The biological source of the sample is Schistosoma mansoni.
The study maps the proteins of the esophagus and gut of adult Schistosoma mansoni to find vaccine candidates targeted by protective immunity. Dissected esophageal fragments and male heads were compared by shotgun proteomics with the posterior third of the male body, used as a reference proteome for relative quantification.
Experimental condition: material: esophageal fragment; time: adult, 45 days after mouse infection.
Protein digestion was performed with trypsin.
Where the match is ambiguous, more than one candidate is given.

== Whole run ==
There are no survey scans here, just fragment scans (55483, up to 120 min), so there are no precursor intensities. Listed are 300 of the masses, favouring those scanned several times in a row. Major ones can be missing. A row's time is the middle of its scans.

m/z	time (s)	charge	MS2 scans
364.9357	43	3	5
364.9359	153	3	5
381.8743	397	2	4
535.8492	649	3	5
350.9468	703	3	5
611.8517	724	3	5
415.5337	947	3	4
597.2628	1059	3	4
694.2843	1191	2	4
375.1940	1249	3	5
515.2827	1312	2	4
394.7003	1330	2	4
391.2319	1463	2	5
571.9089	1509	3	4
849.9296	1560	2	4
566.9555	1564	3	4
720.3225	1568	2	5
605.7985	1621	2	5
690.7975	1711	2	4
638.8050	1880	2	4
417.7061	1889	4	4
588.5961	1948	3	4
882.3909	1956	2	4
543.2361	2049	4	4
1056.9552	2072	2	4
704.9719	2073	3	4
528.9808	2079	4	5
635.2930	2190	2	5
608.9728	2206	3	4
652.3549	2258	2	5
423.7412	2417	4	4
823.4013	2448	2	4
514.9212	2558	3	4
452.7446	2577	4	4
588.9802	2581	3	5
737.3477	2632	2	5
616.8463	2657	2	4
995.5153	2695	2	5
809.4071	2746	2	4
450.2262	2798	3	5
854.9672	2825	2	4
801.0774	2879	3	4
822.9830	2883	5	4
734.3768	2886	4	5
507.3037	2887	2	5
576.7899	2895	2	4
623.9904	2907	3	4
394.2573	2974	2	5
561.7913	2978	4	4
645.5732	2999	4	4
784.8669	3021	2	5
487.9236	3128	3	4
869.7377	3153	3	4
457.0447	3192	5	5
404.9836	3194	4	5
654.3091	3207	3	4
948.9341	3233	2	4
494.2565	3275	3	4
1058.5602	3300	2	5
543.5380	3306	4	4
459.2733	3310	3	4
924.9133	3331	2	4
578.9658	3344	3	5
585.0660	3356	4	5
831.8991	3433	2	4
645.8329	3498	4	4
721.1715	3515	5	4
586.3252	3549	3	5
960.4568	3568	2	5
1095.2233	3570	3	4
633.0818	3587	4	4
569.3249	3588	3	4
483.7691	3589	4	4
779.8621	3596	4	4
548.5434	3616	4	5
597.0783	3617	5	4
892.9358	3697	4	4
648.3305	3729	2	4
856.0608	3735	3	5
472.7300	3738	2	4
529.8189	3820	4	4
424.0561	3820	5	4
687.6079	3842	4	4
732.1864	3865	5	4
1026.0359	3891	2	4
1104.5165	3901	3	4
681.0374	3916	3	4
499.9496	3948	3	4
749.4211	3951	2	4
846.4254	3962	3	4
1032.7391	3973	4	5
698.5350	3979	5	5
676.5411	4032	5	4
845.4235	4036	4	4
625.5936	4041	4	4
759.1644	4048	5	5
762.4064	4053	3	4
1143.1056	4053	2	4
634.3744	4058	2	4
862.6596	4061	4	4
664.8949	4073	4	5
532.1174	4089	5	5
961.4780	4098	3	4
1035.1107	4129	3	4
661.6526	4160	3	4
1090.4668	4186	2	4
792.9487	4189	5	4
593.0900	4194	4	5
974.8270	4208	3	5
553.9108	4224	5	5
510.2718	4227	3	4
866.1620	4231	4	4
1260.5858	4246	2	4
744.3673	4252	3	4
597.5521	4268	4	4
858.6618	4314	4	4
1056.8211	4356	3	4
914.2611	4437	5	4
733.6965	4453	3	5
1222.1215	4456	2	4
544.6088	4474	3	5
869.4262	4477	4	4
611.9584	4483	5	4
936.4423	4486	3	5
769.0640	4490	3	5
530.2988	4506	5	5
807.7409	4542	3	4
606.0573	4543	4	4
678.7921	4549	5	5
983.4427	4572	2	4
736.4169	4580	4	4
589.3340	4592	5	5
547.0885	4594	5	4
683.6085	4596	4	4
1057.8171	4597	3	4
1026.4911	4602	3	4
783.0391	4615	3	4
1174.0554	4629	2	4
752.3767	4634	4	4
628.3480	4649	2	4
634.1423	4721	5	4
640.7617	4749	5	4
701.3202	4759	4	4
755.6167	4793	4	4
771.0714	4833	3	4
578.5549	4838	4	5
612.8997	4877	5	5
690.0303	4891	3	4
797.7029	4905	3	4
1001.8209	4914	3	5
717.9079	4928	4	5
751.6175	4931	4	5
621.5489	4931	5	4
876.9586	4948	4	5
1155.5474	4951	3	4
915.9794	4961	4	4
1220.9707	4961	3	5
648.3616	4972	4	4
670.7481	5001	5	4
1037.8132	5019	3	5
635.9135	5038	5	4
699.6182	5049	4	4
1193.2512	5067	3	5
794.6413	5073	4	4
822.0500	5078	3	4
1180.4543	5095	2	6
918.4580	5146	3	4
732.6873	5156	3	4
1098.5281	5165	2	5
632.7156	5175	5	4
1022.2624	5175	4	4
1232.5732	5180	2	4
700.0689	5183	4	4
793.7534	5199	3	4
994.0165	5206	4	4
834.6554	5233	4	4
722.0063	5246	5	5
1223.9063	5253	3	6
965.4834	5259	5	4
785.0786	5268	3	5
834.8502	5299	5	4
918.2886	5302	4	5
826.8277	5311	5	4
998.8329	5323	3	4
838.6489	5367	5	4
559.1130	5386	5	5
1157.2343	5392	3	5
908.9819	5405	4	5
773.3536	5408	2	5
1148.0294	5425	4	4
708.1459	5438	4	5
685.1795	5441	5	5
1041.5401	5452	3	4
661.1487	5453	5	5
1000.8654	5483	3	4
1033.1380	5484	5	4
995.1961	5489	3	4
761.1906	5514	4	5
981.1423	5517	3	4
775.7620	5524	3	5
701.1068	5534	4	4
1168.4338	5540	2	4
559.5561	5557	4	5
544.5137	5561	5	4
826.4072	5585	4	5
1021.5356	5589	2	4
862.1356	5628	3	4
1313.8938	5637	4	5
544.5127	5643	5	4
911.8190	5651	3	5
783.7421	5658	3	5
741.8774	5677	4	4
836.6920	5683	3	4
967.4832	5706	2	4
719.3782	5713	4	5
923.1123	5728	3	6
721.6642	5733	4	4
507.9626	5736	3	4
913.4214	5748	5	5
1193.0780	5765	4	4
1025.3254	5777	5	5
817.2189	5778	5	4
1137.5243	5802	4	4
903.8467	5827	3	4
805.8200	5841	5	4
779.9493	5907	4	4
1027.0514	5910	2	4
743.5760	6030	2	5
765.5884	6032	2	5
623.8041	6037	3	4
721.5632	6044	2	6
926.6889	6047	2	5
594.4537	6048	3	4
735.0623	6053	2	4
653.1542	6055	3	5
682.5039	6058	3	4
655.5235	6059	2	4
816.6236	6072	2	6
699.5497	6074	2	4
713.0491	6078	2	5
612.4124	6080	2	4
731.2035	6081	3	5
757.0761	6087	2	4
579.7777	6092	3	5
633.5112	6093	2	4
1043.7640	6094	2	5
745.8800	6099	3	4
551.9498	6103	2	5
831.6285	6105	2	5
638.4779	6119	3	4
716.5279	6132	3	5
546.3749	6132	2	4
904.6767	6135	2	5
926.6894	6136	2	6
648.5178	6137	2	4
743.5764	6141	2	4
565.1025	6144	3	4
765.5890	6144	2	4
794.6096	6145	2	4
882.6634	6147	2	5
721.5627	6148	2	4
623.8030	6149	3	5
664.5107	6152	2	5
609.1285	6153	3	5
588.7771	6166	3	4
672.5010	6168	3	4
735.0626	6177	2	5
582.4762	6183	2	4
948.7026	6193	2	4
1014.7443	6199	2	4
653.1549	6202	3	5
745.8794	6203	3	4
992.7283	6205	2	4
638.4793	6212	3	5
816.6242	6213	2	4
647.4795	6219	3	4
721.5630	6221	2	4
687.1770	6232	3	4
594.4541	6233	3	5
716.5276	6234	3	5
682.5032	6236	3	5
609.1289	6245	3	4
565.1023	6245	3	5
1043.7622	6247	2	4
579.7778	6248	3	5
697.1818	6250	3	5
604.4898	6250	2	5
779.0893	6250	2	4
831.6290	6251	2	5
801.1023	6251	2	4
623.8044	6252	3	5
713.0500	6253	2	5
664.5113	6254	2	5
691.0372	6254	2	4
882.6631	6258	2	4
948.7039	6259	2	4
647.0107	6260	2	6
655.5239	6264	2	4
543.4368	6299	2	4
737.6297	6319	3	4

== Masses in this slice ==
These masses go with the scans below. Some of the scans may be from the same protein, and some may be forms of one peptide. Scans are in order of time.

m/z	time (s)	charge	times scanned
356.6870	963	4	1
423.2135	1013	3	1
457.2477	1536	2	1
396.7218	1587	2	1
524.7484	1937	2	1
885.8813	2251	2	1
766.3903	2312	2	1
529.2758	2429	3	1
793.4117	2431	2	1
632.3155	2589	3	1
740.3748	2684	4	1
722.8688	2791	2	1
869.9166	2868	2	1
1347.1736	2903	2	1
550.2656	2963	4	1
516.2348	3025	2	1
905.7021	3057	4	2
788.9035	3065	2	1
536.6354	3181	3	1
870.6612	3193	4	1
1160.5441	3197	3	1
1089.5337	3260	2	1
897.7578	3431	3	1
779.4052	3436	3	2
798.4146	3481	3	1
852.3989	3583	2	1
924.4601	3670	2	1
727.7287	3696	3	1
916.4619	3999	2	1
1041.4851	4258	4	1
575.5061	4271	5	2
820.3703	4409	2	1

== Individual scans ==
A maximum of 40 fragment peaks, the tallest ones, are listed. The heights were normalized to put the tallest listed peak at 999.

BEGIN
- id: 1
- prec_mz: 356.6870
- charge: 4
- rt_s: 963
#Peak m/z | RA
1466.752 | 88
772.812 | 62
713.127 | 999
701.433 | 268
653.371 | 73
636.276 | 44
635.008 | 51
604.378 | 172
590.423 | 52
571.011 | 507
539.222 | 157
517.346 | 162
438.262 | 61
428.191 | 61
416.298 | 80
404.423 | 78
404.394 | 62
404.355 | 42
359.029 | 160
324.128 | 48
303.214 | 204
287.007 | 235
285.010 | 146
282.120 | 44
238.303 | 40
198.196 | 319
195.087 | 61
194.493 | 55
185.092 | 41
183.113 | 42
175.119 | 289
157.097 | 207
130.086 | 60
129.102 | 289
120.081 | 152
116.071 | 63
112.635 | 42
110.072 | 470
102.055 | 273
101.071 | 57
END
Ions assigned: 110.072 -> imm. H | 175.119 -> y1 | 102.055 -> imm. E | 701.433 -> y6 | 157.097 -> a2 | 303.214 -> y2 | 604.378 -> y5 | 517.346 -> y4 | 416.298 -> y3 | 101.071 -> imm. Q | 324.128 -> int(GHE) | 636.276 -> int(PSGHEQ) | 282.120 -> int(SGH) | 185.092 -> b2
Interpretation: SPSGHEQPSTLKR
Match confidence: 99%
Close rivals: n/a

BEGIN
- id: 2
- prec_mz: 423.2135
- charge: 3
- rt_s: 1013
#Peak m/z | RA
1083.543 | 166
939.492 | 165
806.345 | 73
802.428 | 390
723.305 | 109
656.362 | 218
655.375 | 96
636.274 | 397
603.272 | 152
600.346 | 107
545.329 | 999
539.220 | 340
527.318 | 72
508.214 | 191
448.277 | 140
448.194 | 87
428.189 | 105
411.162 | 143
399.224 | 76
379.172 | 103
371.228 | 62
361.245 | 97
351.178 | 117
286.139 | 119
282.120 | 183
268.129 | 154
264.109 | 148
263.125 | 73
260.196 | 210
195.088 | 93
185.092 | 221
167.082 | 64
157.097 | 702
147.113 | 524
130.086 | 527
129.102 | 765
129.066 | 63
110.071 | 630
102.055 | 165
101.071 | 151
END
Compared with scan 1, this peptide measures about 156.10 Da lighter. Shared peaks include that scan's b2. Moved by the same mass: that scan's y2 to 147.113 (y1 here), y3 to 260.196 (y2 here), y4 to 361.245 (y3 here), y5 to 448.277 (y4 here), y6 to 545.329 (y5 here).
Ions assigned: 545.329 -> y5 | 129.102 -> y1-H2O | 157.097 -> a2 | 110.071 -> imm. H | 130.086 -> y1-NH3 | 147.113 -> y1 | 636.274 -> int(PSGHEQ) | 802.428 -> y7 | 185.092 -> b2 | 656.362 -> y6-NH3 | 260.196 -> y2 | 508.214 -> int(PSGHE) | 282.120 -> int(SGH) | 1083.543 -> y10 | 939.492 -> y8 | 102.055 -> imm. E | 268.129 -> int(PST-H2O) | 101.071 -> imm. Q | 264.109 -> int(SGH-H2O) | 411.162 -> int(SGHE) | 448.277 -> y4 | 286.139 -> int(PST) | 723.305 -> b7 | 379.172 -> int(PSGH) | 361.245 -> y3 | 655.375 -> y6-H2O | 195.088 -> int(GH) | 448.194 -> b5-H2O | 399.224 -> int(PSTL) | 527.318 -> y5-H2O | 167.082 -> b2-H2O
Interpretation: SPSGHEQPSTLK
Match confidence: 99%
Close rivals: n/a

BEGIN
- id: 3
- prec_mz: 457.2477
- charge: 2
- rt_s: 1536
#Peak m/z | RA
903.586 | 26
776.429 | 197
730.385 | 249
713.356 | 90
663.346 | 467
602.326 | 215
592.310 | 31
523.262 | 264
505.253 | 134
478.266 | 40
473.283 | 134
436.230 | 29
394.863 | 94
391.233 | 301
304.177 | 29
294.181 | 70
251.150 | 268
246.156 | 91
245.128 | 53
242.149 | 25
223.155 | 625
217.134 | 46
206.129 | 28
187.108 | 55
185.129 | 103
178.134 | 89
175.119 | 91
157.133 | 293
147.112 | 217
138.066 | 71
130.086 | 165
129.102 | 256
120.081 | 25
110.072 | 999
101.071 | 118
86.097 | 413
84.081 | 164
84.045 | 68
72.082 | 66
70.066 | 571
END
Ions assigned: 110.072 -> imm. H | 223.155 -> a2 | 70.066 -> imm. P | 663.346 -> y6 | 86.097 -> imm. L/I | 391.233 -> y3 | 157.133 -> int(IA-CO) | 251.150 -> b2 | 523.262 -> b5 | 129.102 -> y1-H2O | 147.112 -> y1 | 776.429 -> y7 | 130.086 -> y1-NH3 | 84.081 -> imm. K-NH3 | 505.253 -> b5-H2O | 185.129 -> int(IA) | 294.181 -> y2 | 245.128 -> int(PF) | 217.134 -> int(PF-CO) | 478.266 -> y4 | 592.310 -> y5 | 436.230 -> b4 | 304.177 -> b3-H2O | 120.081 -> imm. F
Interpretation: HIANSPFK
Match confidence: 99%
Close rivals: n/a

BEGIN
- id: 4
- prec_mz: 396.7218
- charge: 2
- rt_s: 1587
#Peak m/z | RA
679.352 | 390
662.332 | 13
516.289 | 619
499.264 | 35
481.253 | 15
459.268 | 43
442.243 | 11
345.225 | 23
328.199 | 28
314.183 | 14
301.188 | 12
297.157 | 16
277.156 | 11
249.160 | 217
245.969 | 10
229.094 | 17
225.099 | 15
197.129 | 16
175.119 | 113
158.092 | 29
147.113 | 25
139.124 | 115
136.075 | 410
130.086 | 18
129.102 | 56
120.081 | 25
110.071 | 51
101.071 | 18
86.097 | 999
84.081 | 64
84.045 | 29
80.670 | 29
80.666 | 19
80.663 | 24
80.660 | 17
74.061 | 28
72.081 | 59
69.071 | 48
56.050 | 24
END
Ions assigned: 86.097 -> imm. L/I | 516.289 -> y5 | 136.075 -> imm. Y | 679.352 -> y6 | 249.160 -> a2 | 175.119 -> y1 | 459.268 -> y4 | 499.264 -> y5-NH3 | 158.092 -> y1-NH3 | 328.199 -> y3-NH3 | 345.225 -> y3 | 229.094 -> int(GNG) | 662.332 -> y6-NH3 | 442.243 -> y4-NH3 | 277.156 -> b2
Interpretation: IYGNGLR
Match confidence: 99%
Close rivals: n/a

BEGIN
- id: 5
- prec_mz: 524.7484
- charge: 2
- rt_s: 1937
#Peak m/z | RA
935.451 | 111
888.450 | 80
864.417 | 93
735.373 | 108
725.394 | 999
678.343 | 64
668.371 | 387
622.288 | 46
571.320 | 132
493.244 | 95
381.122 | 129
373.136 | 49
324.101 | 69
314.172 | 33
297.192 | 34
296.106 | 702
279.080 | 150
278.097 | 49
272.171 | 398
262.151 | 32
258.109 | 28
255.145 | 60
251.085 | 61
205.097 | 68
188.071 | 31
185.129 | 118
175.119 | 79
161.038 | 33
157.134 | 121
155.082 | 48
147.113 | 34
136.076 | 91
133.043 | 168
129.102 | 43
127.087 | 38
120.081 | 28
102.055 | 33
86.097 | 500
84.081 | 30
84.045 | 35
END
Ions assigned: 725.394 -> y7 | 296.106 -> a2 | 86.097 -> imm. L/I | 272.171 -> y2 | 668.371 -> y6 | 133.043 -> a1 | 571.320 -> y5 | 381.122 -> b3 | 136.076 -> imm. Y | 888.450 -> y8 | 175.119 -> y1 | 324.101 -> b2 | 255.145 -> y2-NH3 | 155.082 -> int(GP) | 127.087 -> int(GP-CO) | 84.045 -> imm. E-H2O | 102.055 -> imm. E
Interpretation: C[Carbamidomethyl]YGPGLEPR
Match confidence: 99%
Close rivals: n/a

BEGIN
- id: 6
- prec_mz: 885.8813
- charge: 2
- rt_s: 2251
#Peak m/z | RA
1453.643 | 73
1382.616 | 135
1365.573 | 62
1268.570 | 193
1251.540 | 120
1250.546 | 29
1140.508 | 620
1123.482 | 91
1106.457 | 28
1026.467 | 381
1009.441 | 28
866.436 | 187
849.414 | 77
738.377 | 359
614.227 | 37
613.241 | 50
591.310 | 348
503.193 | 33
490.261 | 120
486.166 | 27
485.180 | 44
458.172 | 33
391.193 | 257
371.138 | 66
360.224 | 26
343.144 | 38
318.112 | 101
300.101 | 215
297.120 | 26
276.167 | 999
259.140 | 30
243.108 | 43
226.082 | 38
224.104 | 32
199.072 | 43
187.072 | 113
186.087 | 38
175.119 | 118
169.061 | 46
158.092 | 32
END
Ions assigned: 276.167 -> y2 | 1140.508 -> y9 | 1026.467 -> y8 | 738.377 -> y6 | 591.310 -> y5 | 391.193 -> y3 | 300.101 -> b3-H2O | 1268.570 -> y10 | 866.436 -> y7 | 1382.616 -> y11 | 1251.540 -> y10-NH3 | 490.261 -> y4 | 175.119 -> y1 | 187.072 -> b2 | 318.112 -> b3 | 1123.482 -> y9-NH3 | 849.414 -> y7-NH3 | 1453.643 -> y12 | 371.138 -> b4-H2O | 1365.573 -> y11-NH3 | 613.241 -> b6-H2O | 169.061 -> b2-H2O | 485.180 -> b5-H2O | 243.108 -> int(NQ) | 186.087 -> int(AN) | 614.227 -> b6-NH3 | 503.193 -> b5 | 158.092 -> y1-NH3 | 259.140 -> y2-NH3 | 1009.441 -> y8-NH3 | 486.166 -> b5-NH3
Interpretation: EGMANQNC[Carbamidomethyl]QFTVDTR
Match confidence: 99%
Close rivals: n/a

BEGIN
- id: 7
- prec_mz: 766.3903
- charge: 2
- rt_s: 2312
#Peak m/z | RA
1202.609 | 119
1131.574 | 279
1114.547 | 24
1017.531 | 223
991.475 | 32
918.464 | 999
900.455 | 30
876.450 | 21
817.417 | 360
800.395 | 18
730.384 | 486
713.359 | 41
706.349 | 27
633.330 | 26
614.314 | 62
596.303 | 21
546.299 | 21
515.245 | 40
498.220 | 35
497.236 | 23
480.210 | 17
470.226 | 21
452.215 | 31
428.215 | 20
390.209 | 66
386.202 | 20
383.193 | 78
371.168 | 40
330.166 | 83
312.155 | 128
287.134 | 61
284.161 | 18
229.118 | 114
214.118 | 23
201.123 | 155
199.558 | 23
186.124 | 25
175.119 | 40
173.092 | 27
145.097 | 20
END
Ions assigned: 918.464 -> y9 | 730.384 -> y7 | 817.417 -> y8 | 1131.574 -> y11 | 1017.531 -> y10 | 201.123 -> a2 | 312.155 -> b3-H2O | 1202.609 -> y12 | 229.118 -> b2 | 330.166 -> b3 | 383.193 -> b4-H2O | 390.209 -> y3 | 614.314 -> b6 | 287.134 -> int(TAN) | 713.359 -> y7-NH3 | 515.245 -> b5 | 175.119 -> y1 | 498.220 -> b5-NH3 | 900.455 -> y9-H2O | 173.092 -> int(TA) | 633.330 -> y6 | 186.124 -> int(NV-CO) | 1114.547 -> y11-NH3 | 214.118 -> int(NV) | 497.236 -> b5-H2O | 596.303 -> b6-H2O | 546.299 -> y5 | 428.215 -> int(PSGVS) | 145.097 -> int(TA-CO) | 386.202 -> int(TANV) | 800.395 -> y8-NH3
Interpretation: DLTANVTSPSGVSQR
Match confidence: 99%
Close rivals: n/a

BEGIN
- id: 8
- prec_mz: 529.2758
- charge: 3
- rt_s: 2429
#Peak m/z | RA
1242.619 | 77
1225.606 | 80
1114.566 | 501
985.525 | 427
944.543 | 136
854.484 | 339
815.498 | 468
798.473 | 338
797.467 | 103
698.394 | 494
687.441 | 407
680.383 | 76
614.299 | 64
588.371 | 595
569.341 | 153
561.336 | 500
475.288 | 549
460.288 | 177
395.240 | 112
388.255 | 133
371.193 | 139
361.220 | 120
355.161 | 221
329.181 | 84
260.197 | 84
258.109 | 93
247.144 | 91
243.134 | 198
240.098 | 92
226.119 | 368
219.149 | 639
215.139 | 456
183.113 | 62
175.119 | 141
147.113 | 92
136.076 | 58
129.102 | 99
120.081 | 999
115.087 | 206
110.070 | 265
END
Ions assigned: 120.081 -> imm. F | 219.149 -> a2 | 1114.566 -> y10 | 561.336 -> y5 | 698.394 -> y6 | 985.525 -> y9 | 226.119 -> int(PQ) | 854.484 -> y8 | 110.070 -> imm. H | 355.161 -> int(PQE) | 460.288 -> y4 | 175.119 -> y1 | 361.220 -> y3 | 797.467 -> y7 | 258.109 -> int(QE) | 240.098 -> int(QE-H2O) | 247.144 -> b2 | 1225.606 -> b11 | 1242.619 -> y11 | 680.383 -> y6-H2O
Interpretation: FVPQEMGVHTVSVR
Match confidence: 99%
Close rivals: n/a

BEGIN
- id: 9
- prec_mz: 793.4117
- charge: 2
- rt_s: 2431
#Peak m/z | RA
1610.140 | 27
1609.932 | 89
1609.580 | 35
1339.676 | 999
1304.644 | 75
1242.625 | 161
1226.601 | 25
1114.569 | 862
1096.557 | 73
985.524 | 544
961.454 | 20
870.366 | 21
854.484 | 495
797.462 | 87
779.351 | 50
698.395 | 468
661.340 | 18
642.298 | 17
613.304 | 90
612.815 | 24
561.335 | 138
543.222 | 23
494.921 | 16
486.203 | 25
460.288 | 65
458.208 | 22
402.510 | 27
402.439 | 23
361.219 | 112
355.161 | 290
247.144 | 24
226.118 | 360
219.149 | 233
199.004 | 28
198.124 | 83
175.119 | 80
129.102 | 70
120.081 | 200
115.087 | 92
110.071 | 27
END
The same neutral mass as scan 8, at another charge and at about the same time. Shared peaks include scan 8's y4, y5, y6, y7, y8, y9, y10 and y11.
Ions assigned: 1339.676 -> y12 | 1114.569 -> y10 | 985.524 -> y9 | 854.484 -> y8 | 698.395 -> y6 | 226.118 -> int(PQ) | 355.161 -> int(PQE) | 219.149 -> a2 | 120.081 -> imm. F | 1242.625 -> y11 | 561.335 -> y5 | 361.219 -> y3 | 613.304 -> b11++ | 797.462 -> y7 | 198.124 -> int(PQ-CO) | 175.119 -> y1 | 1096.557 -> y10-H2O | 460.288 -> y4 | 110.071 -> imm. H | 486.203 -> int(PQEM) | 612.815 -> y11-H2O++ | 247.144 -> b2 | 543.222 -> int(PQEMG) | 661.340 -> y12-H2O++
Interpretation: FVPQEMGVHTVSVR
Match confidence: 99%
Close rivals: n/a

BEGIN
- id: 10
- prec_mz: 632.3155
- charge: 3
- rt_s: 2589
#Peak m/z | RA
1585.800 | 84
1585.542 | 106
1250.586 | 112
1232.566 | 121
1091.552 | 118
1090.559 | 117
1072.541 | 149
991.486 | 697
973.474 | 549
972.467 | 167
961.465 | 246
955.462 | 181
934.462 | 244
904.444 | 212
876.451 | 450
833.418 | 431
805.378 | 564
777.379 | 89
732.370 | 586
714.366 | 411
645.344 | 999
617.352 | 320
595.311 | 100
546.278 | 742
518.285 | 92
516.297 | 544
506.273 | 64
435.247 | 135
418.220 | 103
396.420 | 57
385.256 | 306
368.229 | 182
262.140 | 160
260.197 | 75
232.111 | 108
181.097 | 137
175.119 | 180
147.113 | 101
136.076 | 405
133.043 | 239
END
Ions assigned: 645.344 -> b5 | 546.278 -> b4 | 991.486 -> y9 | 732.370 -> y6 | 805.378 -> b6 | 973.474 -> y9-H2O | 516.297 -> y4 | 876.451 -> a7 | 833.418 -> y7 | 714.366 -> y6-H2O | 617.352 -> a5 | 385.256 -> y3 | 961.465 -> b8 | 934.462 -> y8 | 133.043 -> imm. C(cam) | 904.444 -> b7 | 368.229 -> y3-NH3 | 175.119 -> y1 | 1072.541 -> y10-H2O | 1091.552 -> y10 13C | 1090.559 -> y10 | 1250.586 -> b11 | 418.220 -> b3 | 518.285 -> a4 | 777.379 -> a6
Interpretation: RFNQVC[Carbamidomethyl]VGTTSEMPLR
Match confidence: 99%
Close rivals: n/a

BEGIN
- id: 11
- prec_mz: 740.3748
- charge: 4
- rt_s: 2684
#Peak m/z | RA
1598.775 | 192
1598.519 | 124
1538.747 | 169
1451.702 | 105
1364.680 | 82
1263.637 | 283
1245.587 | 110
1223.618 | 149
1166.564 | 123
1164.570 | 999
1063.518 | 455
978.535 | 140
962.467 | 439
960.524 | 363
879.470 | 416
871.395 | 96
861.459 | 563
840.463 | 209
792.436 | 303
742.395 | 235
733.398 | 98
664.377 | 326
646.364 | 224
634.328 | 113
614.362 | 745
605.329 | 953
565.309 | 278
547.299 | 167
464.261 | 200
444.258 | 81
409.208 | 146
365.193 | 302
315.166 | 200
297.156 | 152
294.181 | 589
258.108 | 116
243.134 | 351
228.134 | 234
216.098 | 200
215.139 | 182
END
Ions assigned: 1164.570 -> y10 | 605.329 -> y5 | 294.181 -> y2 | 861.459 -> b8-H2O | 1063.518 -> y9 | 962.467 -> y8 | 879.470 -> b8 | 960.524 -> b9-H2O | 664.377 -> b6 | 792.436 -> b7 | 365.193 -> b3 | 1263.637 -> y11 | 565.309 -> b5 | 742.395 -> y6 | 228.134 -> b2 | 646.364 -> b6-H2O | 216.098 -> int(QS) | 464.261 -> b4 | 315.166 -> int(VQS) | 1538.747 -> y14 | 547.299 -> b5-H2O | 297.156 -> int(VQS-H2O) | 409.208 -> y3 | 978.535 -> b9 | 1364.680 -> y12
Interpretation: VQHVTVQSVQSVQSSTVTTGYHPVDFK
Match confidence: 90%
Close rivals: n/a

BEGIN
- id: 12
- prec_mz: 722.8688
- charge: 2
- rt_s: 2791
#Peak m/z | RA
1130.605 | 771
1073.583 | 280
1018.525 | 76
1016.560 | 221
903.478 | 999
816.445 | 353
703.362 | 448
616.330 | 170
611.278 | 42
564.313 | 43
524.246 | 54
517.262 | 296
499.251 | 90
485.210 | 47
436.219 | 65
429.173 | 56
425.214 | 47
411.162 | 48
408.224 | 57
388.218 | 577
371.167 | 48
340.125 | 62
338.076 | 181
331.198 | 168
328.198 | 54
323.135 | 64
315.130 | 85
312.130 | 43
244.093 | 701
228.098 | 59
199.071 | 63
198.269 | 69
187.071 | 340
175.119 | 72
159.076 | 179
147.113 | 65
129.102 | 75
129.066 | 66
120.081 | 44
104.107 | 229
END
Ions assigned: 903.478 -> y9 | 1130.605 -> y12 | 244.093 -> b3 | 388.218 -> y4 | 703.362 -> y7 | 816.445 -> y8 | 187.071 -> b2 | 517.262 -> y5 | 1073.583 -> y11 | 1016.560 -> y10 | 159.076 -> a2 | 616.330 -> y6 | 331.198 -> y3 | 499.251 -> y5-H2O | 315.130 -> b4 | 129.102 -> y1-H2O | 129.066 -> int(AG) | 147.113 -> y1 | 429.173 -> b6 | 524.246 -> b7-H2O | 411.162 -> b6-H2O | 611.278 -> b8-H2O
Interpretation: DAGAGGLSLSVEGPSK
Match confidence: 99%
Close rivals: n/a

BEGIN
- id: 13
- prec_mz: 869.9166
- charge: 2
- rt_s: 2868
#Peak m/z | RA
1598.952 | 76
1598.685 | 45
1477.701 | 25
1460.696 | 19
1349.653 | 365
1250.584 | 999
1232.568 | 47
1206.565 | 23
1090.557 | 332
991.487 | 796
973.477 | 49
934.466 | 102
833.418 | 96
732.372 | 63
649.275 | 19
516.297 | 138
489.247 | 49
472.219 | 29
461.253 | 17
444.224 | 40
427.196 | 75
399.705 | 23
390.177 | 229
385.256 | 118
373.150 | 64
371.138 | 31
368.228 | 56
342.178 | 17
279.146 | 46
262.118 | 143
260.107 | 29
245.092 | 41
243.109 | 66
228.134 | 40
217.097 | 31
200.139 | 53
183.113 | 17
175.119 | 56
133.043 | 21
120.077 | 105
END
Compared with scan 10, the neutral mass is about 156.11 Da lighter. The peaks in common include scan 10's y1, y3, y4, y6, y7, y8, y9 and y10. Shifted by that mass: that scan's b3 to 262.118 (b2 here), b4 to 390.177 (b3 here), b5 to 489.247 (b4 here), b6 to 649.275 (b5 here).
Ions assigned: 1250.584 -> y11 | 991.487 -> y9 | 1349.653 -> y12 | 1090.557 -> y10 | 390.177 -> b3 | 262.118 -> b2 | 516.297 -> y4 | 385.256 -> y3 | 934.466 -> y8 | 833.418 -> y7 | 243.109 -> int(NQ) | 373.150 -> b3-NH3 | 732.372 -> y6 | 368.228 -> y3-NH3 | 175.119 -> y1 | 200.139 -> int(QV-CO) | 973.477 -> y9-H2O | 489.247 -> b4 | 1232.568 -> y11-H2O | 245.092 -> b2-NH3 | 228.134 -> int(QV) | 472.219 -> b4-NH3 | 260.107 -> int(VC[Carbamidomethyl]) | 1477.701 -> y13 | 133.043 -> imm. C(cam) | 1460.696 -> y13-NH3 | 649.275 -> b5 | 342.178 -> int(NQV) | 461.253 -> a4
Interpretation: FNQVC[Carbamidomethyl]VGTTSEMPLR
Match confidence: 99%
Close rivals: n/a

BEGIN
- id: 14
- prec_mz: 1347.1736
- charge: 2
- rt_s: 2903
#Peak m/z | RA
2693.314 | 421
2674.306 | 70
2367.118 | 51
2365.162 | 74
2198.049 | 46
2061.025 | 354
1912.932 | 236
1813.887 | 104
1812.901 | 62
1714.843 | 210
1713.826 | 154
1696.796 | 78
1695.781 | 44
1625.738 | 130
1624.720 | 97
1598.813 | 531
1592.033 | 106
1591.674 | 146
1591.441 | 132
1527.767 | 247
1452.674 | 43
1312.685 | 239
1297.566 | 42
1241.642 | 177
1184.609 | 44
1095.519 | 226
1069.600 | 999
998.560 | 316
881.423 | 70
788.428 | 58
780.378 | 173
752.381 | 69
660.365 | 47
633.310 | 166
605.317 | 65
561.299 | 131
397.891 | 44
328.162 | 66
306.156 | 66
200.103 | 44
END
Ions assigned: 1069.600 -> y10 | 1598.813 -> y16 | 2693.314 -> p | 2061.025 -> y20 | 998.560 -> y9 | 1527.767 -> y15 | 1312.685 -> y13 | 1095.519 -> b10 | 1714.843 -> y17 13C | 1241.642 -> y12 | 780.378 -> b7 | 633.310 -> b6 | 1713.826 -> y17 | 561.299 -> y5 | 1624.720 -> b16 | 1696.796 -> y17-NH3 | 881.423 -> b8 | 752.381 -> a7 | 328.162 -> b3 | 306.156 -> int(PAH) | 605.317 -> a6 | 1812.901 -> y18 | 788.428 -> y7 | 660.365 -> y6 | 2198.049 -> y21 | 200.103 -> b2 | 1695.781 -> b17 | 1184.609 -> y11 | 1452.674 -> b14
Interpretation: AQQPAHFTVDASQAGDAPIQVATVDR
Match confidence: 99%
Close rivals: n/a

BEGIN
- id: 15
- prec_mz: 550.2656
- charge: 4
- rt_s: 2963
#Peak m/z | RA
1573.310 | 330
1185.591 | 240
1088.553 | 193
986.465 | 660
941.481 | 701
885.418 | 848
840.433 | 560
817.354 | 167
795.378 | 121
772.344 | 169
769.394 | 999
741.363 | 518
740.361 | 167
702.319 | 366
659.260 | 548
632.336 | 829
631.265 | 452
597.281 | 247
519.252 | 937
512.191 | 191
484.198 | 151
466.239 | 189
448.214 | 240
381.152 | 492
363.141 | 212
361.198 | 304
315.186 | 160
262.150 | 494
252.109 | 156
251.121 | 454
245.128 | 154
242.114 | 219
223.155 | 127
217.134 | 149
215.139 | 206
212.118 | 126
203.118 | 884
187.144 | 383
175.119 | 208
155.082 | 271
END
Ions assigned: 769.394 -> y7 | 519.252 -> y5 | 632.336 -> y6 | 941.481 -> y9 | 840.433 -> y8 | 659.260 -> b5 | 262.150 -> y2 | 381.152 -> int(ENH) | 251.121 -> a2 | 631.265 -> a5 | 155.082 -> int(PG) | 448.214 -> y4 | 1185.591 -> y11 | 242.114 -> int(PGS) | 363.141 -> int(ENH-H2O) | 175.119 -> y1 | 1088.553 -> y10 | 512.191 -> int(MENH) | 772.344 -> b6 | 252.109 -> int(NH) | 245.128 -> int(PF) | 217.134 -> int(PF-CO)
Interpretation: FMENHIPGSPFTAHIAGESR
Match confidence: 99%
Close rivals: n/a

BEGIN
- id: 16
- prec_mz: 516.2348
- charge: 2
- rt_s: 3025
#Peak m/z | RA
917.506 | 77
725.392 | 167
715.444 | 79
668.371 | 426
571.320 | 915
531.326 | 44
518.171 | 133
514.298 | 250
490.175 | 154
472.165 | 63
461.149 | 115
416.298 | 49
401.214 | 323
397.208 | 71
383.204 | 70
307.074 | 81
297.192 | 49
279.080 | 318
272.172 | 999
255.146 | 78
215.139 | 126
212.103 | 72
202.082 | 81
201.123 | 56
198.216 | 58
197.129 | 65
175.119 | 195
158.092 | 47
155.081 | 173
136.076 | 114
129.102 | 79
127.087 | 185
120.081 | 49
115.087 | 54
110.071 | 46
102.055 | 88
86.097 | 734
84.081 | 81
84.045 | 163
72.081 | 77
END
Compared with scan 5, the neutral mass is about 17.03 Da lighter. Shared peaks include that scan's y1, y2, y5, y6 and y7. Moved by the same mass: scan 5's b2 to 307.074.
Ions assigned: 272.172 -> y2 | 571.320 -> y5 | 86.097 -> imm. L/I | 668.371 -> y6 | 401.214 -> y3 | 279.080 -> a2 | 514.298 -> y4 | 175.119 -> y1 | 127.087 -> int(GP-CO) | 155.081 -> int(GP) | 725.392 -> y7 | 84.045 -> imm. E-H2O | 490.175 -> a5 | 518.171 -> b5 | 461.149 -> b4 | 136.076 -> imm. Y | 102.055 -> imm. E | 307.074 -> b2 | 255.146 -> y2-NH3 | 212.103 -> int(GPG) | 397.208 -> int(PGLE) | 383.204 -> y3-H2O | 158.092 -> y1-NH3
Interpretation: C[Pyro-carbamidomethyl]YGPGLEPR
Match confidence: 75%
Close rivals: n/a

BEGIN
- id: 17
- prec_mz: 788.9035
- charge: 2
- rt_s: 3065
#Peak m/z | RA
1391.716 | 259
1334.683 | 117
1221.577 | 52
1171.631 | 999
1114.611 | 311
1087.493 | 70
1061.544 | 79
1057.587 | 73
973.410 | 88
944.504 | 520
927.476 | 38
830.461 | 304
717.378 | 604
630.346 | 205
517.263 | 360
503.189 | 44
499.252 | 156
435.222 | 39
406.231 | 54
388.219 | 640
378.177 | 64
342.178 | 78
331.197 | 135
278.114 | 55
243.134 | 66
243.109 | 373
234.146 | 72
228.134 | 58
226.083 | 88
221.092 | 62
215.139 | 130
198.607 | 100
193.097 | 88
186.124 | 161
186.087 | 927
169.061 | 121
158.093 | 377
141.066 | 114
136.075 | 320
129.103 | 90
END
Ions assigned: 1171.631 -> y12 | 186.087 -> b2 | 388.219 -> y4 | 717.378 -> y7 | 944.504 -> y9 | 158.093 -> a2 | 243.109 -> b3 | 517.263 -> y5 | 136.075 -> imm. Y | 1114.611 -> y11 | 830.461 -> y8 | 1391.716 -> y14 | 630.346 -> y6 | 499.252 -> y5-H2O | 331.197 -> y3 | 215.139 -> int(IE-CO) | 169.061 -> b2-NH3 | 1334.683 -> y13 | 129.103 -> y1-H2O | 193.097 -> int(GY-CO) | 226.083 -> b3-NH3 | 342.178 -> int(GGLN) | 1057.587 -> y10 | 234.146 -> y2 | 243.134 -> int(IE) | 221.092 -> int(GY) | 228.134 -> int(LN) | 278.114 -> int(GYG) | 503.189 -> b6-NH3 | 927.476 -> y9-NH3
Interpretation: NAGYGGLNLSIEGPSK
Match confidence: 99%
Close rivals: n/a

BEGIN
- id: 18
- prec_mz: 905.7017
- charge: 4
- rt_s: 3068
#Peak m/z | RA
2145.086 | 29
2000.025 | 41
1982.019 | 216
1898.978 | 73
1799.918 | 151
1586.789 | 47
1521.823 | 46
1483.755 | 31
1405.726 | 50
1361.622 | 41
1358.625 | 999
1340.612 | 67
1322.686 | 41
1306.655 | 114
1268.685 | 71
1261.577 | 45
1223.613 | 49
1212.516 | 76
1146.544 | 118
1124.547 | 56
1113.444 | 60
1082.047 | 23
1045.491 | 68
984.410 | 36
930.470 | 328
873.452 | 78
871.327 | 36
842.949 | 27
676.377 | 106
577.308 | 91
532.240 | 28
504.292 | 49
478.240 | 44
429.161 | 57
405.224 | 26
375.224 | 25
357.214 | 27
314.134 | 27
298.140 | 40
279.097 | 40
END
Ions assigned: 1358.625 -> y12 | 930.470 -> y8 | 1982.019 -> b19-H2O | 1799.918 -> b17 | 1146.544 -> y10 | 676.377 -> b7 | 577.308 -> b6 | 873.452 -> y7 | 1898.978 -> b18 | 1268.685 -> b12 | 1045.491 -> y9 | 1340.612 -> y12-H2O | 429.161 -> int(PDTD) | 1405.726 -> b14-NH3 | 504.292 -> int(PAHVV) | 1521.823 -> b15 | 1261.577 -> y11 | 478.240 -> b5 | 2000.025 -> b19 | 279.097 -> int(YD) | 2145.086 -> b20-H2O | 532.240 -> int(PGVYD) | 357.214 -> y3-H2O | 314.134 -> int(PDT) | 842.949 -> b16++ | 405.224 -> int(PAHV) | 375.224 -> y3 | 1082.047 -> b20++
Interpretation: TAPAHVVPRPNQPGVYDVTYVPDTDGPC[Carbamidomethyl]QIEVK
Match confidence: 99%
Close rivals: n/a

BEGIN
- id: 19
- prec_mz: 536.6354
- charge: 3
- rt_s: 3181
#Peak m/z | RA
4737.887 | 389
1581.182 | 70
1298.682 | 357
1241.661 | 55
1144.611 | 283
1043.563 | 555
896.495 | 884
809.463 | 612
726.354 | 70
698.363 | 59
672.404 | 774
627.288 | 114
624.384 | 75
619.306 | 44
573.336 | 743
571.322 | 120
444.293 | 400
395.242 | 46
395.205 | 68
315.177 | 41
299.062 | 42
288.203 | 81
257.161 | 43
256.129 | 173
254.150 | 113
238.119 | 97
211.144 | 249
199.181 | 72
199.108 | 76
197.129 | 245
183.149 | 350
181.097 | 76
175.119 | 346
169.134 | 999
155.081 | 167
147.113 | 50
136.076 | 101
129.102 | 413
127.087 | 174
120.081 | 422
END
Ions assigned: 169.134 -> int(PV-CO) | 896.495 -> y8 | 672.404 -> y6 | 573.336 -> y5 | 809.463 -> y7 | 1043.563 -> y9 | 120.081 -> imm. F | 444.293 -> y4 | 1298.682 -> y12 | 183.149 -> a2 | 175.119 -> y1 | 1144.611 -> y10 | 211.144 -> b2 | 197.129 -> int(PV) | 127.087 -> int(GP-CO) | 256.129 -> int(GPT) | 155.081 -> int(GP) | 254.150 -> int(PVG) | 238.119 -> int(GPT-H2O) | 199.108 -> int(PT) | 181.097 -> int(PT-H2O) | 1241.661 -> y11 | 257.161 -> y2-NH3
Interpretation: LPVGPTFSHVEGLVR
Match confidence: 99%
Close rivals: n/a

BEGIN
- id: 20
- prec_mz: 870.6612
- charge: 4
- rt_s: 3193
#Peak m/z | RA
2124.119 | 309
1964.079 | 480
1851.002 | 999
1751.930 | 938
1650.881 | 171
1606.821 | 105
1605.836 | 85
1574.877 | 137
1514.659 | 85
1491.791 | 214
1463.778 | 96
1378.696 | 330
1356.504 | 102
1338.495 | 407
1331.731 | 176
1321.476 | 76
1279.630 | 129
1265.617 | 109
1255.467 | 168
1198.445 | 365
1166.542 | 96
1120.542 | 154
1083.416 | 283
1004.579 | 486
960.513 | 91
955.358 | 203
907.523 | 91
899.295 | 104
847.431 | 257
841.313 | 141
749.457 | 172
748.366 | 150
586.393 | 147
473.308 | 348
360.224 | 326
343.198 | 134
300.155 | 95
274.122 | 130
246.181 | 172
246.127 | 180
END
Ions assigned: 1851.002 -> y16 | 1751.930 -> y15 | 1004.579 -> y9 | 1964.079 -> y17 | 1338.495 -> b12-H2O | 1198.445 -> b10 | 473.308 -> y4 | 360.224 -> y3 | 2124.119 -> y18 | 1083.416 -> b9 | 955.358 -> b8 | 246.127 -> int(C[Carbamidomethyl]L-CO) | 1331.731 -> y12 | 749.457 -> y6 | 246.181 -> y2 | 1650.881 -> y14 | 1255.467 -> b11 | 586.393 -> y5 | 841.313 -> b7 | 343.198 -> y3-NH3 | 274.122 -> int(C[Carbamidomethyl]L) | 1356.504 -> b12 | 300.155 -> b3 | 907.523 -> y8
Interpretation: ADIEC[Carbamidomethyl]HDNQDGTC[Carbamidomethyl]LVTYRPTEPGTYIINVK
Match confidence: 99%
Close rivals: n/a

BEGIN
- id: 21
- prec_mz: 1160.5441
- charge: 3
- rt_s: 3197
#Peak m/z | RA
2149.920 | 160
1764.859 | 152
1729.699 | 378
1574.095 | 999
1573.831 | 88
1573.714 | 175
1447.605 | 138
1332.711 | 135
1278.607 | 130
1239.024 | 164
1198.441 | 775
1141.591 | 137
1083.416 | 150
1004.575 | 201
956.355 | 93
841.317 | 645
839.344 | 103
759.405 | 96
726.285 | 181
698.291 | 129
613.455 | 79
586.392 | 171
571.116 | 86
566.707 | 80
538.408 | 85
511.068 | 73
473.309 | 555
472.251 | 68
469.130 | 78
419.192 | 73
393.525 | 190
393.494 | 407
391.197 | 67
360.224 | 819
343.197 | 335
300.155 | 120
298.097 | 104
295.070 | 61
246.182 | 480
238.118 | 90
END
Same neutral mass as scan 20, in a different charge state and at about the same time. The peaks in common include scan 20's b7, b9, b10, y2, y3, y4, y5 and y9.
Ions assigned: 360.224 -> y3 | 1198.441 -> b10 | 841.317 -> b7 | 473.309 -> y4 | 246.182 -> y2 | 343.197 -> y3-NH3 | 1004.575 -> y9 | 726.285 -> b6 | 586.392 -> y5 | 1083.416 -> b9 | 1447.605 -> b25++ | 1141.591 -> y20++ | 698.291 -> a6 | 300.155 -> b3 | 298.097 -> int(C[Carbamidomethyl]H) | 419.192 -> int(PGTY)
Interpretation: ADIEC[Carbamidomethyl]HDNQDGTC[Carbamidomethyl]LVTYRPTEPGTYIINVK
Match confidence: 90%
Close rivals: n/a

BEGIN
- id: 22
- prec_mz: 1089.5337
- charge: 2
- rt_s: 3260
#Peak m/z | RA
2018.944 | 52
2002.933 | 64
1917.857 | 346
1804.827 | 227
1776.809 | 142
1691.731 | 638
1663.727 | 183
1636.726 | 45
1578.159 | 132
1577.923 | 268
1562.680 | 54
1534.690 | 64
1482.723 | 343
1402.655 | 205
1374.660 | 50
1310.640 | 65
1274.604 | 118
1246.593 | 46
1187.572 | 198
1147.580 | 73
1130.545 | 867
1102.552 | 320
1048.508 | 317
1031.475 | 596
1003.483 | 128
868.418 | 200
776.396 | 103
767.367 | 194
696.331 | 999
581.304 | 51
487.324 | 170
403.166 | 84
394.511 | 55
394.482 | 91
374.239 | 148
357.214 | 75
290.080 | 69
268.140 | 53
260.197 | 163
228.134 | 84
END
Ions assigned: 696.331 -> b6 | 1130.545 -> b10 | 1691.731 -> b15 | 1031.475 -> b9 | 1482.723 -> y13 | 1102.552 -> a10 | 1048.508 -> y9 | 1804.827 -> b16 | 1402.655 -> b13 | 868.418 -> b8 | 1187.572 -> b11 | 767.367 -> b7 | 1663.727 -> a15 | 487.324 -> y4 | 260.197 -> y2 | 374.239 -> y3 | 1776.809 -> a16 | 1003.483 -> a9 | 1274.604 -> b12 | 776.396 -> y6 | 228.134 -> int(LN) | 403.166 -> int(C[Carbamidomethyl]EL) | 357.214 -> y3-NH3 | 1147.580 -> y10 | 290.080 -> int(C[Carbamidomethyl]E) | 1310.640 -> y11 | 1534.690 -> a14 | 1562.680 -> b14 | 268.140 -> b2 | 581.304 -> b5 | 1374.660 -> a13
Interpretation: [Gln->pyro-Glu]-QRELADATYVGSQC[Carbamidomethyl]ELNLK
Match confidence: 99%
Close rivals: n/a

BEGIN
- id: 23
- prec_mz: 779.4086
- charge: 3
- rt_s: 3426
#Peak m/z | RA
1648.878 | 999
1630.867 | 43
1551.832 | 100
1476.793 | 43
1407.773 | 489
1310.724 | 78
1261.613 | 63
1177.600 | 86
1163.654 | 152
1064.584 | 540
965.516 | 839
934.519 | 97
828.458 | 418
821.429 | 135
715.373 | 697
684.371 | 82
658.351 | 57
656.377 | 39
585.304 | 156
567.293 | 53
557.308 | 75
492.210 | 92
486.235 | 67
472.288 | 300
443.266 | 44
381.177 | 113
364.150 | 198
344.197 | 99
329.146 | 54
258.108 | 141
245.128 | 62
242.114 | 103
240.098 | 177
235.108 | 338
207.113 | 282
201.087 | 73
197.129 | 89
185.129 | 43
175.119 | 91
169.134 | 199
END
Ions assigned: 1648.878 -> y16 | 965.516 -> y9 | 715.373 -> y7 | 1064.584 -> y10 | 1407.773 -> y13 | 828.458 -> y8 | 235.108 -> b2 | 472.288 -> y4 | 207.113 -> a2 | 169.134 -> int(PV-CO) | 364.150 -> b3 | 240.098 -> int(EQ-H2O) | 585.304 -> int(PGSPFV) | 1163.654 -> y11 | 258.108 -> int(EQ) | 242.114 -> int(PGS) | 1551.832 -> y15 | 344.197 -> int(PFV) | 492.210 -> b4 | 175.119 -> y1 | 197.129 -> int(PV) | 1310.724 -> y12 | 201.087 -> int(AE) | 486.235 -> int(PGSPF) | 245.128 -> int(PF) | 658.351 -> y6 | 329.146 -> int(AEQ) | 443.266 -> int(PFVV) | 1630.867 -> y16-H2O | 1476.793 -> y14-H2O
Interpretation: YAEQPVPGSPFVVHIGGEPSLR
Match confidence: 99%
Close rivals: n/a

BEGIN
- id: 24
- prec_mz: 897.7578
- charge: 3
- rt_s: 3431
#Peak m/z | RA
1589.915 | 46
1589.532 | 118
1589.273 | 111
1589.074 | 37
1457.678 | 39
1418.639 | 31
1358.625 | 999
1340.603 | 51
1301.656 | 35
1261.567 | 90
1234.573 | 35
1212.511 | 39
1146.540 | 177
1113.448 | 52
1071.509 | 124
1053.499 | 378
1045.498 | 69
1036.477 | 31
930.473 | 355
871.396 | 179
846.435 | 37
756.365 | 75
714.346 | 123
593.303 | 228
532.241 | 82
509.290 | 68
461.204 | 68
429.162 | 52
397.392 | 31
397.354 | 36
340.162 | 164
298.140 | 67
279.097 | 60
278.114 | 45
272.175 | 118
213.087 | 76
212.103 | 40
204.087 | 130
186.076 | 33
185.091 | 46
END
Relative to scan 18, the neutral mass is about 928.53 Da lighter. The peaks in common include that scan's y8, y9, y10, y11 and y12. Moved by the same mass: scan 18's b12 to 340.162 (b3 here), b15 to 593.303 (b6 here), b17 to 871.396 (b8 here), b19 to 1071.509 (b10 here).
Ions assigned: 1358.625 -> y12 | 1053.499 -> b10-H2O | 930.473 -> y8 | 593.303 -> b6 | 871.396 -> b8 | 1146.540 -> y10 | 340.162 -> b3 | 1071.509 -> b10 | 1261.567 -> y11 | 532.241 -> int(PGVYD) | 213.087 -> int(PD) | 756.365 -> b7 | 1045.498 -> y9 | 279.097 -> int(YD) | 429.162 -> int(PDTD) | 1340.603 -> y12-H2O | 185.091 -> int(PD-CO) | 212.103 -> b2 | 1457.678 -> y13 | 1234.573 -> b11
Interpretation: PNQPGVYDVTYVPDTDGPC[Carbamidomethyl]QIEVK
Match confidence: 99%
Close rivals: n/a

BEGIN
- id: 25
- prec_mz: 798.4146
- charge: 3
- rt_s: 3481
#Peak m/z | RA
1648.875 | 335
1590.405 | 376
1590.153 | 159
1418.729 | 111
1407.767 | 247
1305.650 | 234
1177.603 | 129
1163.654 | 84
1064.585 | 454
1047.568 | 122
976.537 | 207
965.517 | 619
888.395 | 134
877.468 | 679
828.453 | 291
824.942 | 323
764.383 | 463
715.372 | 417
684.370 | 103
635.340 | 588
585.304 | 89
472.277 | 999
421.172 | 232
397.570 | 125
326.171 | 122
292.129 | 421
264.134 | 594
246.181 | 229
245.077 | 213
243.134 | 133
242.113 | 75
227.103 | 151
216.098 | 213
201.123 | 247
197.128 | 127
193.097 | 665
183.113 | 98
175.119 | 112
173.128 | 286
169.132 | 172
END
Ions assigned: 193.097 -> a1 | 965.517 -> y9 | 264.134 -> a2 | 1064.585 -> y10 | 292.129 -> b2 | 715.372 -> y7 | 1648.875 -> y16 | 824.942 -> y16++ | 828.453 -> y8 | 173.128 -> int(SL-CO) | 1407.767 -> y13 | 201.123 -> int(SL) | 421.172 -> b3 | 169.132 -> int(PV-CO) | 227.103 -> int(EP) | 197.128 -> int(PV) | 1047.568 -> y10-NH3 | 175.119 -> y1 | 183.113 -> int(SL-H2O) | 585.304 -> int(PGSPFV) | 1163.654 -> y11 | 242.113 -> int(PGS)
Interpretation: [Carbamidomethyl]-YAEQPVPGSPFVVHIGGEPSLR
Match confidence: 35%
Close rivals: n/a

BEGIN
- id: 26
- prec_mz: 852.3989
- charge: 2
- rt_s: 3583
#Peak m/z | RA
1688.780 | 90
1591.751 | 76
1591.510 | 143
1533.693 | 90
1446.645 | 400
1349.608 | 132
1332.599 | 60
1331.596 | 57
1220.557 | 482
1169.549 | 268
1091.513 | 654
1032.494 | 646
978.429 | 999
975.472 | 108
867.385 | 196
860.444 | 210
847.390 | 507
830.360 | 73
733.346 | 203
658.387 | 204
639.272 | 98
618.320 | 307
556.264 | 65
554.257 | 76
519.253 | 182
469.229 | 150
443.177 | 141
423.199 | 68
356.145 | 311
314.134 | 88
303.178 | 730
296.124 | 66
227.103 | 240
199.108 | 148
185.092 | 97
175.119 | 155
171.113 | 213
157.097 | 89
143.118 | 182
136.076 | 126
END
Ions assigned: 978.429 -> y8 | 303.178 -> y2 | 1091.513 -> y9 | 847.390 -> y7 | 1220.557 -> y10 | 1446.645 -> y12 | 356.145 -> int(PEE) | 618.320 -> y5 | 227.103 -> int(PE) | 171.113 -> b2 | 733.346 -> y6 | 519.253 -> y4 | 143.118 -> a2 | 175.119 -> y1 | 469.229 -> int(PEEL) | 199.108 -> int(PE-CO) | 443.177 -> int(SPEE) | 1349.608 -> y11 | 185.092 -> int(SP) | 1533.693 -> y13 | 157.097 -> int(SP-CO) | 314.134 -> int(SPE) | 830.360 -> y7-NH3 | 296.124 -> int(SPE-H2O) | 1332.599 -> y11-H2O 13C | 1331.596 -> y11-H2O
Interpretation: AVSPEELMNDVTDQR
Match confidence: 99%
Close rivals: n/a

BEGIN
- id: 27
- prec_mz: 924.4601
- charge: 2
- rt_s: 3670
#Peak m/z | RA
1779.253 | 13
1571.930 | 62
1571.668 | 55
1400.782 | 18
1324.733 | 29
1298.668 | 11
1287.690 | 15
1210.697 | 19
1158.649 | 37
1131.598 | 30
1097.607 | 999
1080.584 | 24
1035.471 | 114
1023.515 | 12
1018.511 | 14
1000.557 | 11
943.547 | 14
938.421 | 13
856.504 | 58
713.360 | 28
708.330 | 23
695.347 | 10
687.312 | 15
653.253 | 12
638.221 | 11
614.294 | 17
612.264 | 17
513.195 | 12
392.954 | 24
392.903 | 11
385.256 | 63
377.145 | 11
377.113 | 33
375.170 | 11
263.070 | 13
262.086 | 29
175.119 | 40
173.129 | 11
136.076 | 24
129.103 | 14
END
Ions assigned: 1097.607 -> y10 | 385.256 -> y3 | 856.504 -> y7 | 175.119 -> y1 | 377.113 -> int(NDM[Oxidation]) | 1324.733 -> y12 | 262.086 -> int(M[Oxidation]N) | 1080.584 -> y10-NH3 | 1210.697 -> y11 | 614.294 -> int(PGSPFQ) | 687.312 -> b6-CH4SO | 943.547 -> y8 | 263.070 -> int(DM[Oxidation]) | 377.145 -> b3 | 375.170 -> int(M[Oxidation]NI) | 1000.557 -> y9 | 638.221 -> b5
Interpretation: FNDM[Oxidation]NIPGSPFQVPIR
Match confidence: 99%
Close rivals: n/a

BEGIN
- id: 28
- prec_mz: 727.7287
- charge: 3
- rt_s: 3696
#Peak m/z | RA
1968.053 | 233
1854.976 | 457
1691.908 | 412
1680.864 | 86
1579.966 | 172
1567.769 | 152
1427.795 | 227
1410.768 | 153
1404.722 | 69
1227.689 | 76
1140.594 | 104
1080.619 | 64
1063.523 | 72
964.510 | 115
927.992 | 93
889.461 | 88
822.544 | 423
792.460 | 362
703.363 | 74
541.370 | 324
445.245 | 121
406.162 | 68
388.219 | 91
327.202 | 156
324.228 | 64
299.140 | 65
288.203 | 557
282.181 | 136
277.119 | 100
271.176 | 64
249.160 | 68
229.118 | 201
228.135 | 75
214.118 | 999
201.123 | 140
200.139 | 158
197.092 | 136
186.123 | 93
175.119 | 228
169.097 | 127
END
Ions assigned: 214.118 -> b2 | 288.203 -> y2 | 1854.976 -> y15 | 1691.908 -> y14 | 792.460 -> y6 | 1968.053 -> y16 | 175.119 -> y1 | 1427.795 -> y12 | 229.118 -> int(VE) | 200.139 -> int(NI-CO) | 327.202 -> b3 | 1410.768 -> y12-NH3 | 201.123 -> int(VE-CO) | 197.092 -> b2-NH3 | 445.245 -> y7-H2O++ | 964.510 -> y8 | 927.992 -> y15++ | 186.123 -> a2 | 388.219 -> y6-NH3++ | 228.135 -> int(NI) | 271.176 -> y2-NH3
Interpretation: VNIYYTPPIRGDYLVEIR
Match confidence: 90%
Close rivals: n/a

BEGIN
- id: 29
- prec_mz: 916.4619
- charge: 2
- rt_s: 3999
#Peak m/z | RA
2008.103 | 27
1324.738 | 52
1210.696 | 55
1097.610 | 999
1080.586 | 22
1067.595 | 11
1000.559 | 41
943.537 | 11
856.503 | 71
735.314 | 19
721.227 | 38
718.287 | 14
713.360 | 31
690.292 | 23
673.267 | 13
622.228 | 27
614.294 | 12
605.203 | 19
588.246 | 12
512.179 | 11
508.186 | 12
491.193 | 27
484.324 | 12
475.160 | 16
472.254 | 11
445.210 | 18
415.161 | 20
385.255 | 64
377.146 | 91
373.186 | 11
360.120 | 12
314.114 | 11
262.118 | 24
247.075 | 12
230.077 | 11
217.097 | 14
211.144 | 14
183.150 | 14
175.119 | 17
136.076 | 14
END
Against scan 27, this peptide measures about 16.00 Da lighter. The peaks in common include that scan's y1, y3, y7, y8, y9, y10, y11 and y12. Shifted by that mass: that scan's b5 to 622.228.
Ions assigned: 1097.610 -> y10 | 377.146 -> b3 | 856.503 -> y7 | 385.255 -> y3 | 1210.696 -> y11 | 1324.738 -> y12 | 1000.559 -> y9 | 622.228 -> b5 | 262.118 -> b2 | 1080.586 -> y10-NH3 | 735.314 -> b6 | 605.203 -> b5-NH3 | 175.119 -> y1 | 475.160 -> int(NDMN) | 718.287 -> b6-NH3 | 211.144 -> int(IP) | 183.150 -> int(IP-CO) | 484.324 -> y4 | 614.294 -> int(PGSPFQ) | 508.186 -> b4 | 247.075 -> int(DM) | 360.120 -> b3-NH3 | 373.186 -> int(PFQ) | 943.537 -> y8 | 472.254 -> int(PFQV) | 230.077 -> int(ND)
Interpretation: FNDMNIPGSPFQVPIR
Match confidence: 99%
Close rivals: n/a

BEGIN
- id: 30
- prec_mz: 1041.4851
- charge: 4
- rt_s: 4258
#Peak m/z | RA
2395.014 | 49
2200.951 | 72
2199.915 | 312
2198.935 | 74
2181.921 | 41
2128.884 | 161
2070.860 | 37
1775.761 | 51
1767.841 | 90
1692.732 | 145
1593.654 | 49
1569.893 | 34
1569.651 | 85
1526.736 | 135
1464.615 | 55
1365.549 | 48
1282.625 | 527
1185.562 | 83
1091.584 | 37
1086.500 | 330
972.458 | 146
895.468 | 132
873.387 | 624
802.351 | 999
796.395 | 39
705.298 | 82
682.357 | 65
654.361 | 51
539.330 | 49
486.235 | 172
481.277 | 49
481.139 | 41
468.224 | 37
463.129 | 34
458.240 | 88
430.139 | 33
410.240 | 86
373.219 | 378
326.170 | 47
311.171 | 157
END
Ions assigned: 802.351 -> y7 | 873.387 -> y8 | 1282.625 -> y12 | 373.219 -> y3 | 1086.500 -> y10 | 2199.915 -> b20 | 486.235 -> int(PGSPF) | 2128.884 -> b19 | 311.171 -> int(PVN) | 972.458 -> y9 | 1692.732 -> b15 | 1526.736 -> y14 | 1767.841 -> y17 | 458.240 -> int(FPVN) | 410.240 -> int(PVNV) | 1185.562 -> y11 | 705.298 -> y6 | 1464.615 -> b13 | 654.361 -> int(PFPVNV) | 1775.761 -> b16-H2O | 1593.654 -> b14 | 481.277 -> int(PVNVA) | 1365.549 -> b12 | 326.170 -> int(PID) | 481.139 -> b4 | 2181.921 -> b20-H2O | 463.129 -> b4-H2O | 430.139 -> int(PGC[Carbamidomethyl]D)
Interpretation: C[Pyro-carbamidomethyl]SYSPIDDGLHHVEVTYDGAPVPGSPFPVNVAPGC[Carbamidomethyl]DPTR
Match confidence: 35%
Close rivals: n/a

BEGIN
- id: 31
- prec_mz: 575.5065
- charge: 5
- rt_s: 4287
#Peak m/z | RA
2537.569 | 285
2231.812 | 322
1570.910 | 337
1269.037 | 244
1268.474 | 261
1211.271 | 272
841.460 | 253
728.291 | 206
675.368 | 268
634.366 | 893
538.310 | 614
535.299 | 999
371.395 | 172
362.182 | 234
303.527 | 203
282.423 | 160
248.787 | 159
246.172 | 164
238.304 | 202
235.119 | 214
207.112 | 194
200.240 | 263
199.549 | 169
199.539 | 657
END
Ions assigned: 535.299 -> y4 | 634.366 -> y5 | 538.310 -> b5 | 675.368 -> b6
Interpretation: RLPNGHLGISFTPHEIGEHFVNVFR
Match confidence: 60%
Close rivals: n/a

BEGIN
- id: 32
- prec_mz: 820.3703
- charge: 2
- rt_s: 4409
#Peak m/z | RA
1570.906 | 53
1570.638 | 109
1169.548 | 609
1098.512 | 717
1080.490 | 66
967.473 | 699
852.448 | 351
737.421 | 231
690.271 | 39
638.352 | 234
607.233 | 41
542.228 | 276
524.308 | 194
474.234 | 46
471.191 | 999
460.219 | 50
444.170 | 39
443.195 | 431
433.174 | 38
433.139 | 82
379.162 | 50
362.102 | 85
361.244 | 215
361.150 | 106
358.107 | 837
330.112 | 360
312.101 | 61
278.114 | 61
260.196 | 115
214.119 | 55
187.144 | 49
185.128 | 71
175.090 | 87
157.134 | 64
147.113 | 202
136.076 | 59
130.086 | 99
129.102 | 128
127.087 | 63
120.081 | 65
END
Ions assigned: 471.191 -> b4 | 358.107 -> b3 | 1098.512 -> y9 | 967.473 -> y8 | 1169.548 -> y10 | 443.195 -> a4 | 330.112 -> a3 | 852.448 -> y7 | 542.228 -> b5 | 638.352 -> y5 | 737.421 -> y6 | 361.244 -> y3 | 147.113 -> y1 | 524.308 -> y4 | 129.102 -> y1-H2O | 260.196 -> y2 | 361.150 -> int(NYT-H2O) | 130.086 -> y1-NH3 | 362.102 -> int(MDD) | 433.139 -> int(AMDD) | 185.128 -> int(LA) | 157.134 -> int(LA-CO) | 278.114 -> int(NY) | 136.076 -> imm. Y | 214.119 -> int(VN) | 379.162 -> int(NYT) | 444.170 -> int(DDVN)
Interpretation: C[Pyro-carbamidomethyl]DVLAMDDVNYTIK
Match confidence: 70%
Close rivals: n/a

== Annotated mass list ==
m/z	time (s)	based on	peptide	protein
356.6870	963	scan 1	SPSGHEQPSTLKR	Filamin (A0A3Q0KB95)
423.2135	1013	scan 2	SPSGHEQPSTLK	Filamin (A0A3Q0KB95)
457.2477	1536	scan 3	HIANSPFK	Filamin (A0A3Q0KB95)
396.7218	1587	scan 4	IYGNGLR	Filamin (A0A3Q0KB95)
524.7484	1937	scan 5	C[Carbamidomethyl]YGPGLEPR	Filamin (A0A3Q0KB95)
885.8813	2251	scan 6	EGMANQNC[Carbamidomethyl]QFTVDTR	Filamin (A0A3Q0KB95)
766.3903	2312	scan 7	DLTANVTSPSGVSQR	Filamin (A0A3Q0KB95)
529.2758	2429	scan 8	FVPQEMGVHTVSVR	Filamin (A0A3Q0KB95)
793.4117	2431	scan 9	FVPQEMGVHTVSVR	Filamin (A0A3Q0KB95)
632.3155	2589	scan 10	RFNQVC[Carbamidomethyl]VGTTSEMPLR	Filamin (A0A3Q0KB95)
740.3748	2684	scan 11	VQHVTVQSVQSVQSSTVTTGYHPVDFK	Filamin (A0A3Q0KB95)
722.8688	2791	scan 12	DAGAGGLSLSVEGPSK	Filamin (A0A3Q0KB95)
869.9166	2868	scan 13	FNQVC[Carbamidomethyl]VGTTSEMPLR	Filamin (A0A3Q0KB95)
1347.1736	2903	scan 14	AQQPAHFTVDASQAGDAPIQVATVDR	Filamin (A0A3Q0KB95)
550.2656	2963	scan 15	FMENHIPGSPFTAHIAGESR	Filamin (A0A3Q0KB95)
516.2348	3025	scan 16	C[Pyro-carbamidomethyl]YGPGLEPR (uncertain)	Filamin (A0A3Q0KB95), if the peptide is right
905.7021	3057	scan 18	TAPAHVVPRPNQPGVYDVTYVPDTDGPC[Carbamidomethyl]QIEVK	Filamin (A0A3Q0KB95)
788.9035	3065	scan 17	NAGYGGLNLSIEGPSK	Filamin (A0A3Q0KB95)
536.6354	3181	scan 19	LPVGPTFSHVEGLVR	Filamin (A0A3Q0KB95)
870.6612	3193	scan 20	ADIEC[Carbamidomethyl]HDNQDGTC[Carbamidomethyl]LVTYRPTEPGTYIINVK	Filamin (A0A3Q0KB95)
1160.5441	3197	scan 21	ADIEC[Carbamidomethyl]HDNQDGTC[Carbamidomethyl]LVTYRPTEPGTYIINVK	Filamin (A0A3Q0KB95)
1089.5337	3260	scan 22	[Gln->pyro-Glu]-QRELADATYVGSQC[Carbamidomethyl]ELNLK	Filamin (A0A3Q0KB95)
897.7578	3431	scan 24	PNQPGVYDVTYVPDTDGPC[Carbamidomethyl]QIEVK	Filamin (A0A3Q0KB95)
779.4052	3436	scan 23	YAEQPVPGSPFVVHIGGEPSLR	Filamin (A0A3Q0KB95)
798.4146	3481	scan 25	[Carbamidomethyl]-YAEQPVPGSPFVVHIGGEPSLR (only a guess)	Filamin (A0A3Q0KB95), if the peptide is right
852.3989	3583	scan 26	AVSPEELMNDVTDQR	Filamin (A0A3Q0KB95)
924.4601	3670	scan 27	FNDM[Oxidation]NIPGSPFQVPIR	Filamin (A0A3Q0KB95)
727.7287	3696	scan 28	VNIYYTPPIRGDYLVEIR	Filamin (A0A3Q0KB95)
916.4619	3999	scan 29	FNDMNIPGSPFQVPIR	Filamin (A0A3Q0KB95)
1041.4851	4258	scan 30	C[Pyro-carbamidomethyl]SYSPIDDGLHHVEVTYDGAPVPGSPFPVNVAPGC[Carbamidomethyl]DPTR (only a guess)	Filamin (A0A3Q0KB95), if the peptide is right
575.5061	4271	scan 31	RLPNGHLGISFTPHEIGEHFVNVFR (uncertain)	Filamin (A0A3Q0KB95), if the peptide is right
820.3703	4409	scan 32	C[Pyro-carbamidomethyl]DVLAMDDVNYTIK (uncertain)	Filamin (A0A3Q0KB95), if the peptide is right

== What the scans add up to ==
- Scans 1, 2, 3, 4, 5, 6, 7, 8, 9, 10, 11, 12, 13, 14, 15, 17, 18, 19, 20, 21, 22, 23, 24, 26, 27, 28 and 29: 24 peptides of Filamin (A0A3Q0KB95). These scans cover residues 1282-1297, 1307-1315, 1319-1344, 1348-1380, 1558-1575, 1590-1646, 1729-1744, 1775-1810, 1825-1837, 1865-1872, 1888-1977, 1985-2003, 2011-2025 and 2040-2053 of its 2483 residues. Scans 16, 25, 30, 31 and 32 may belong here too.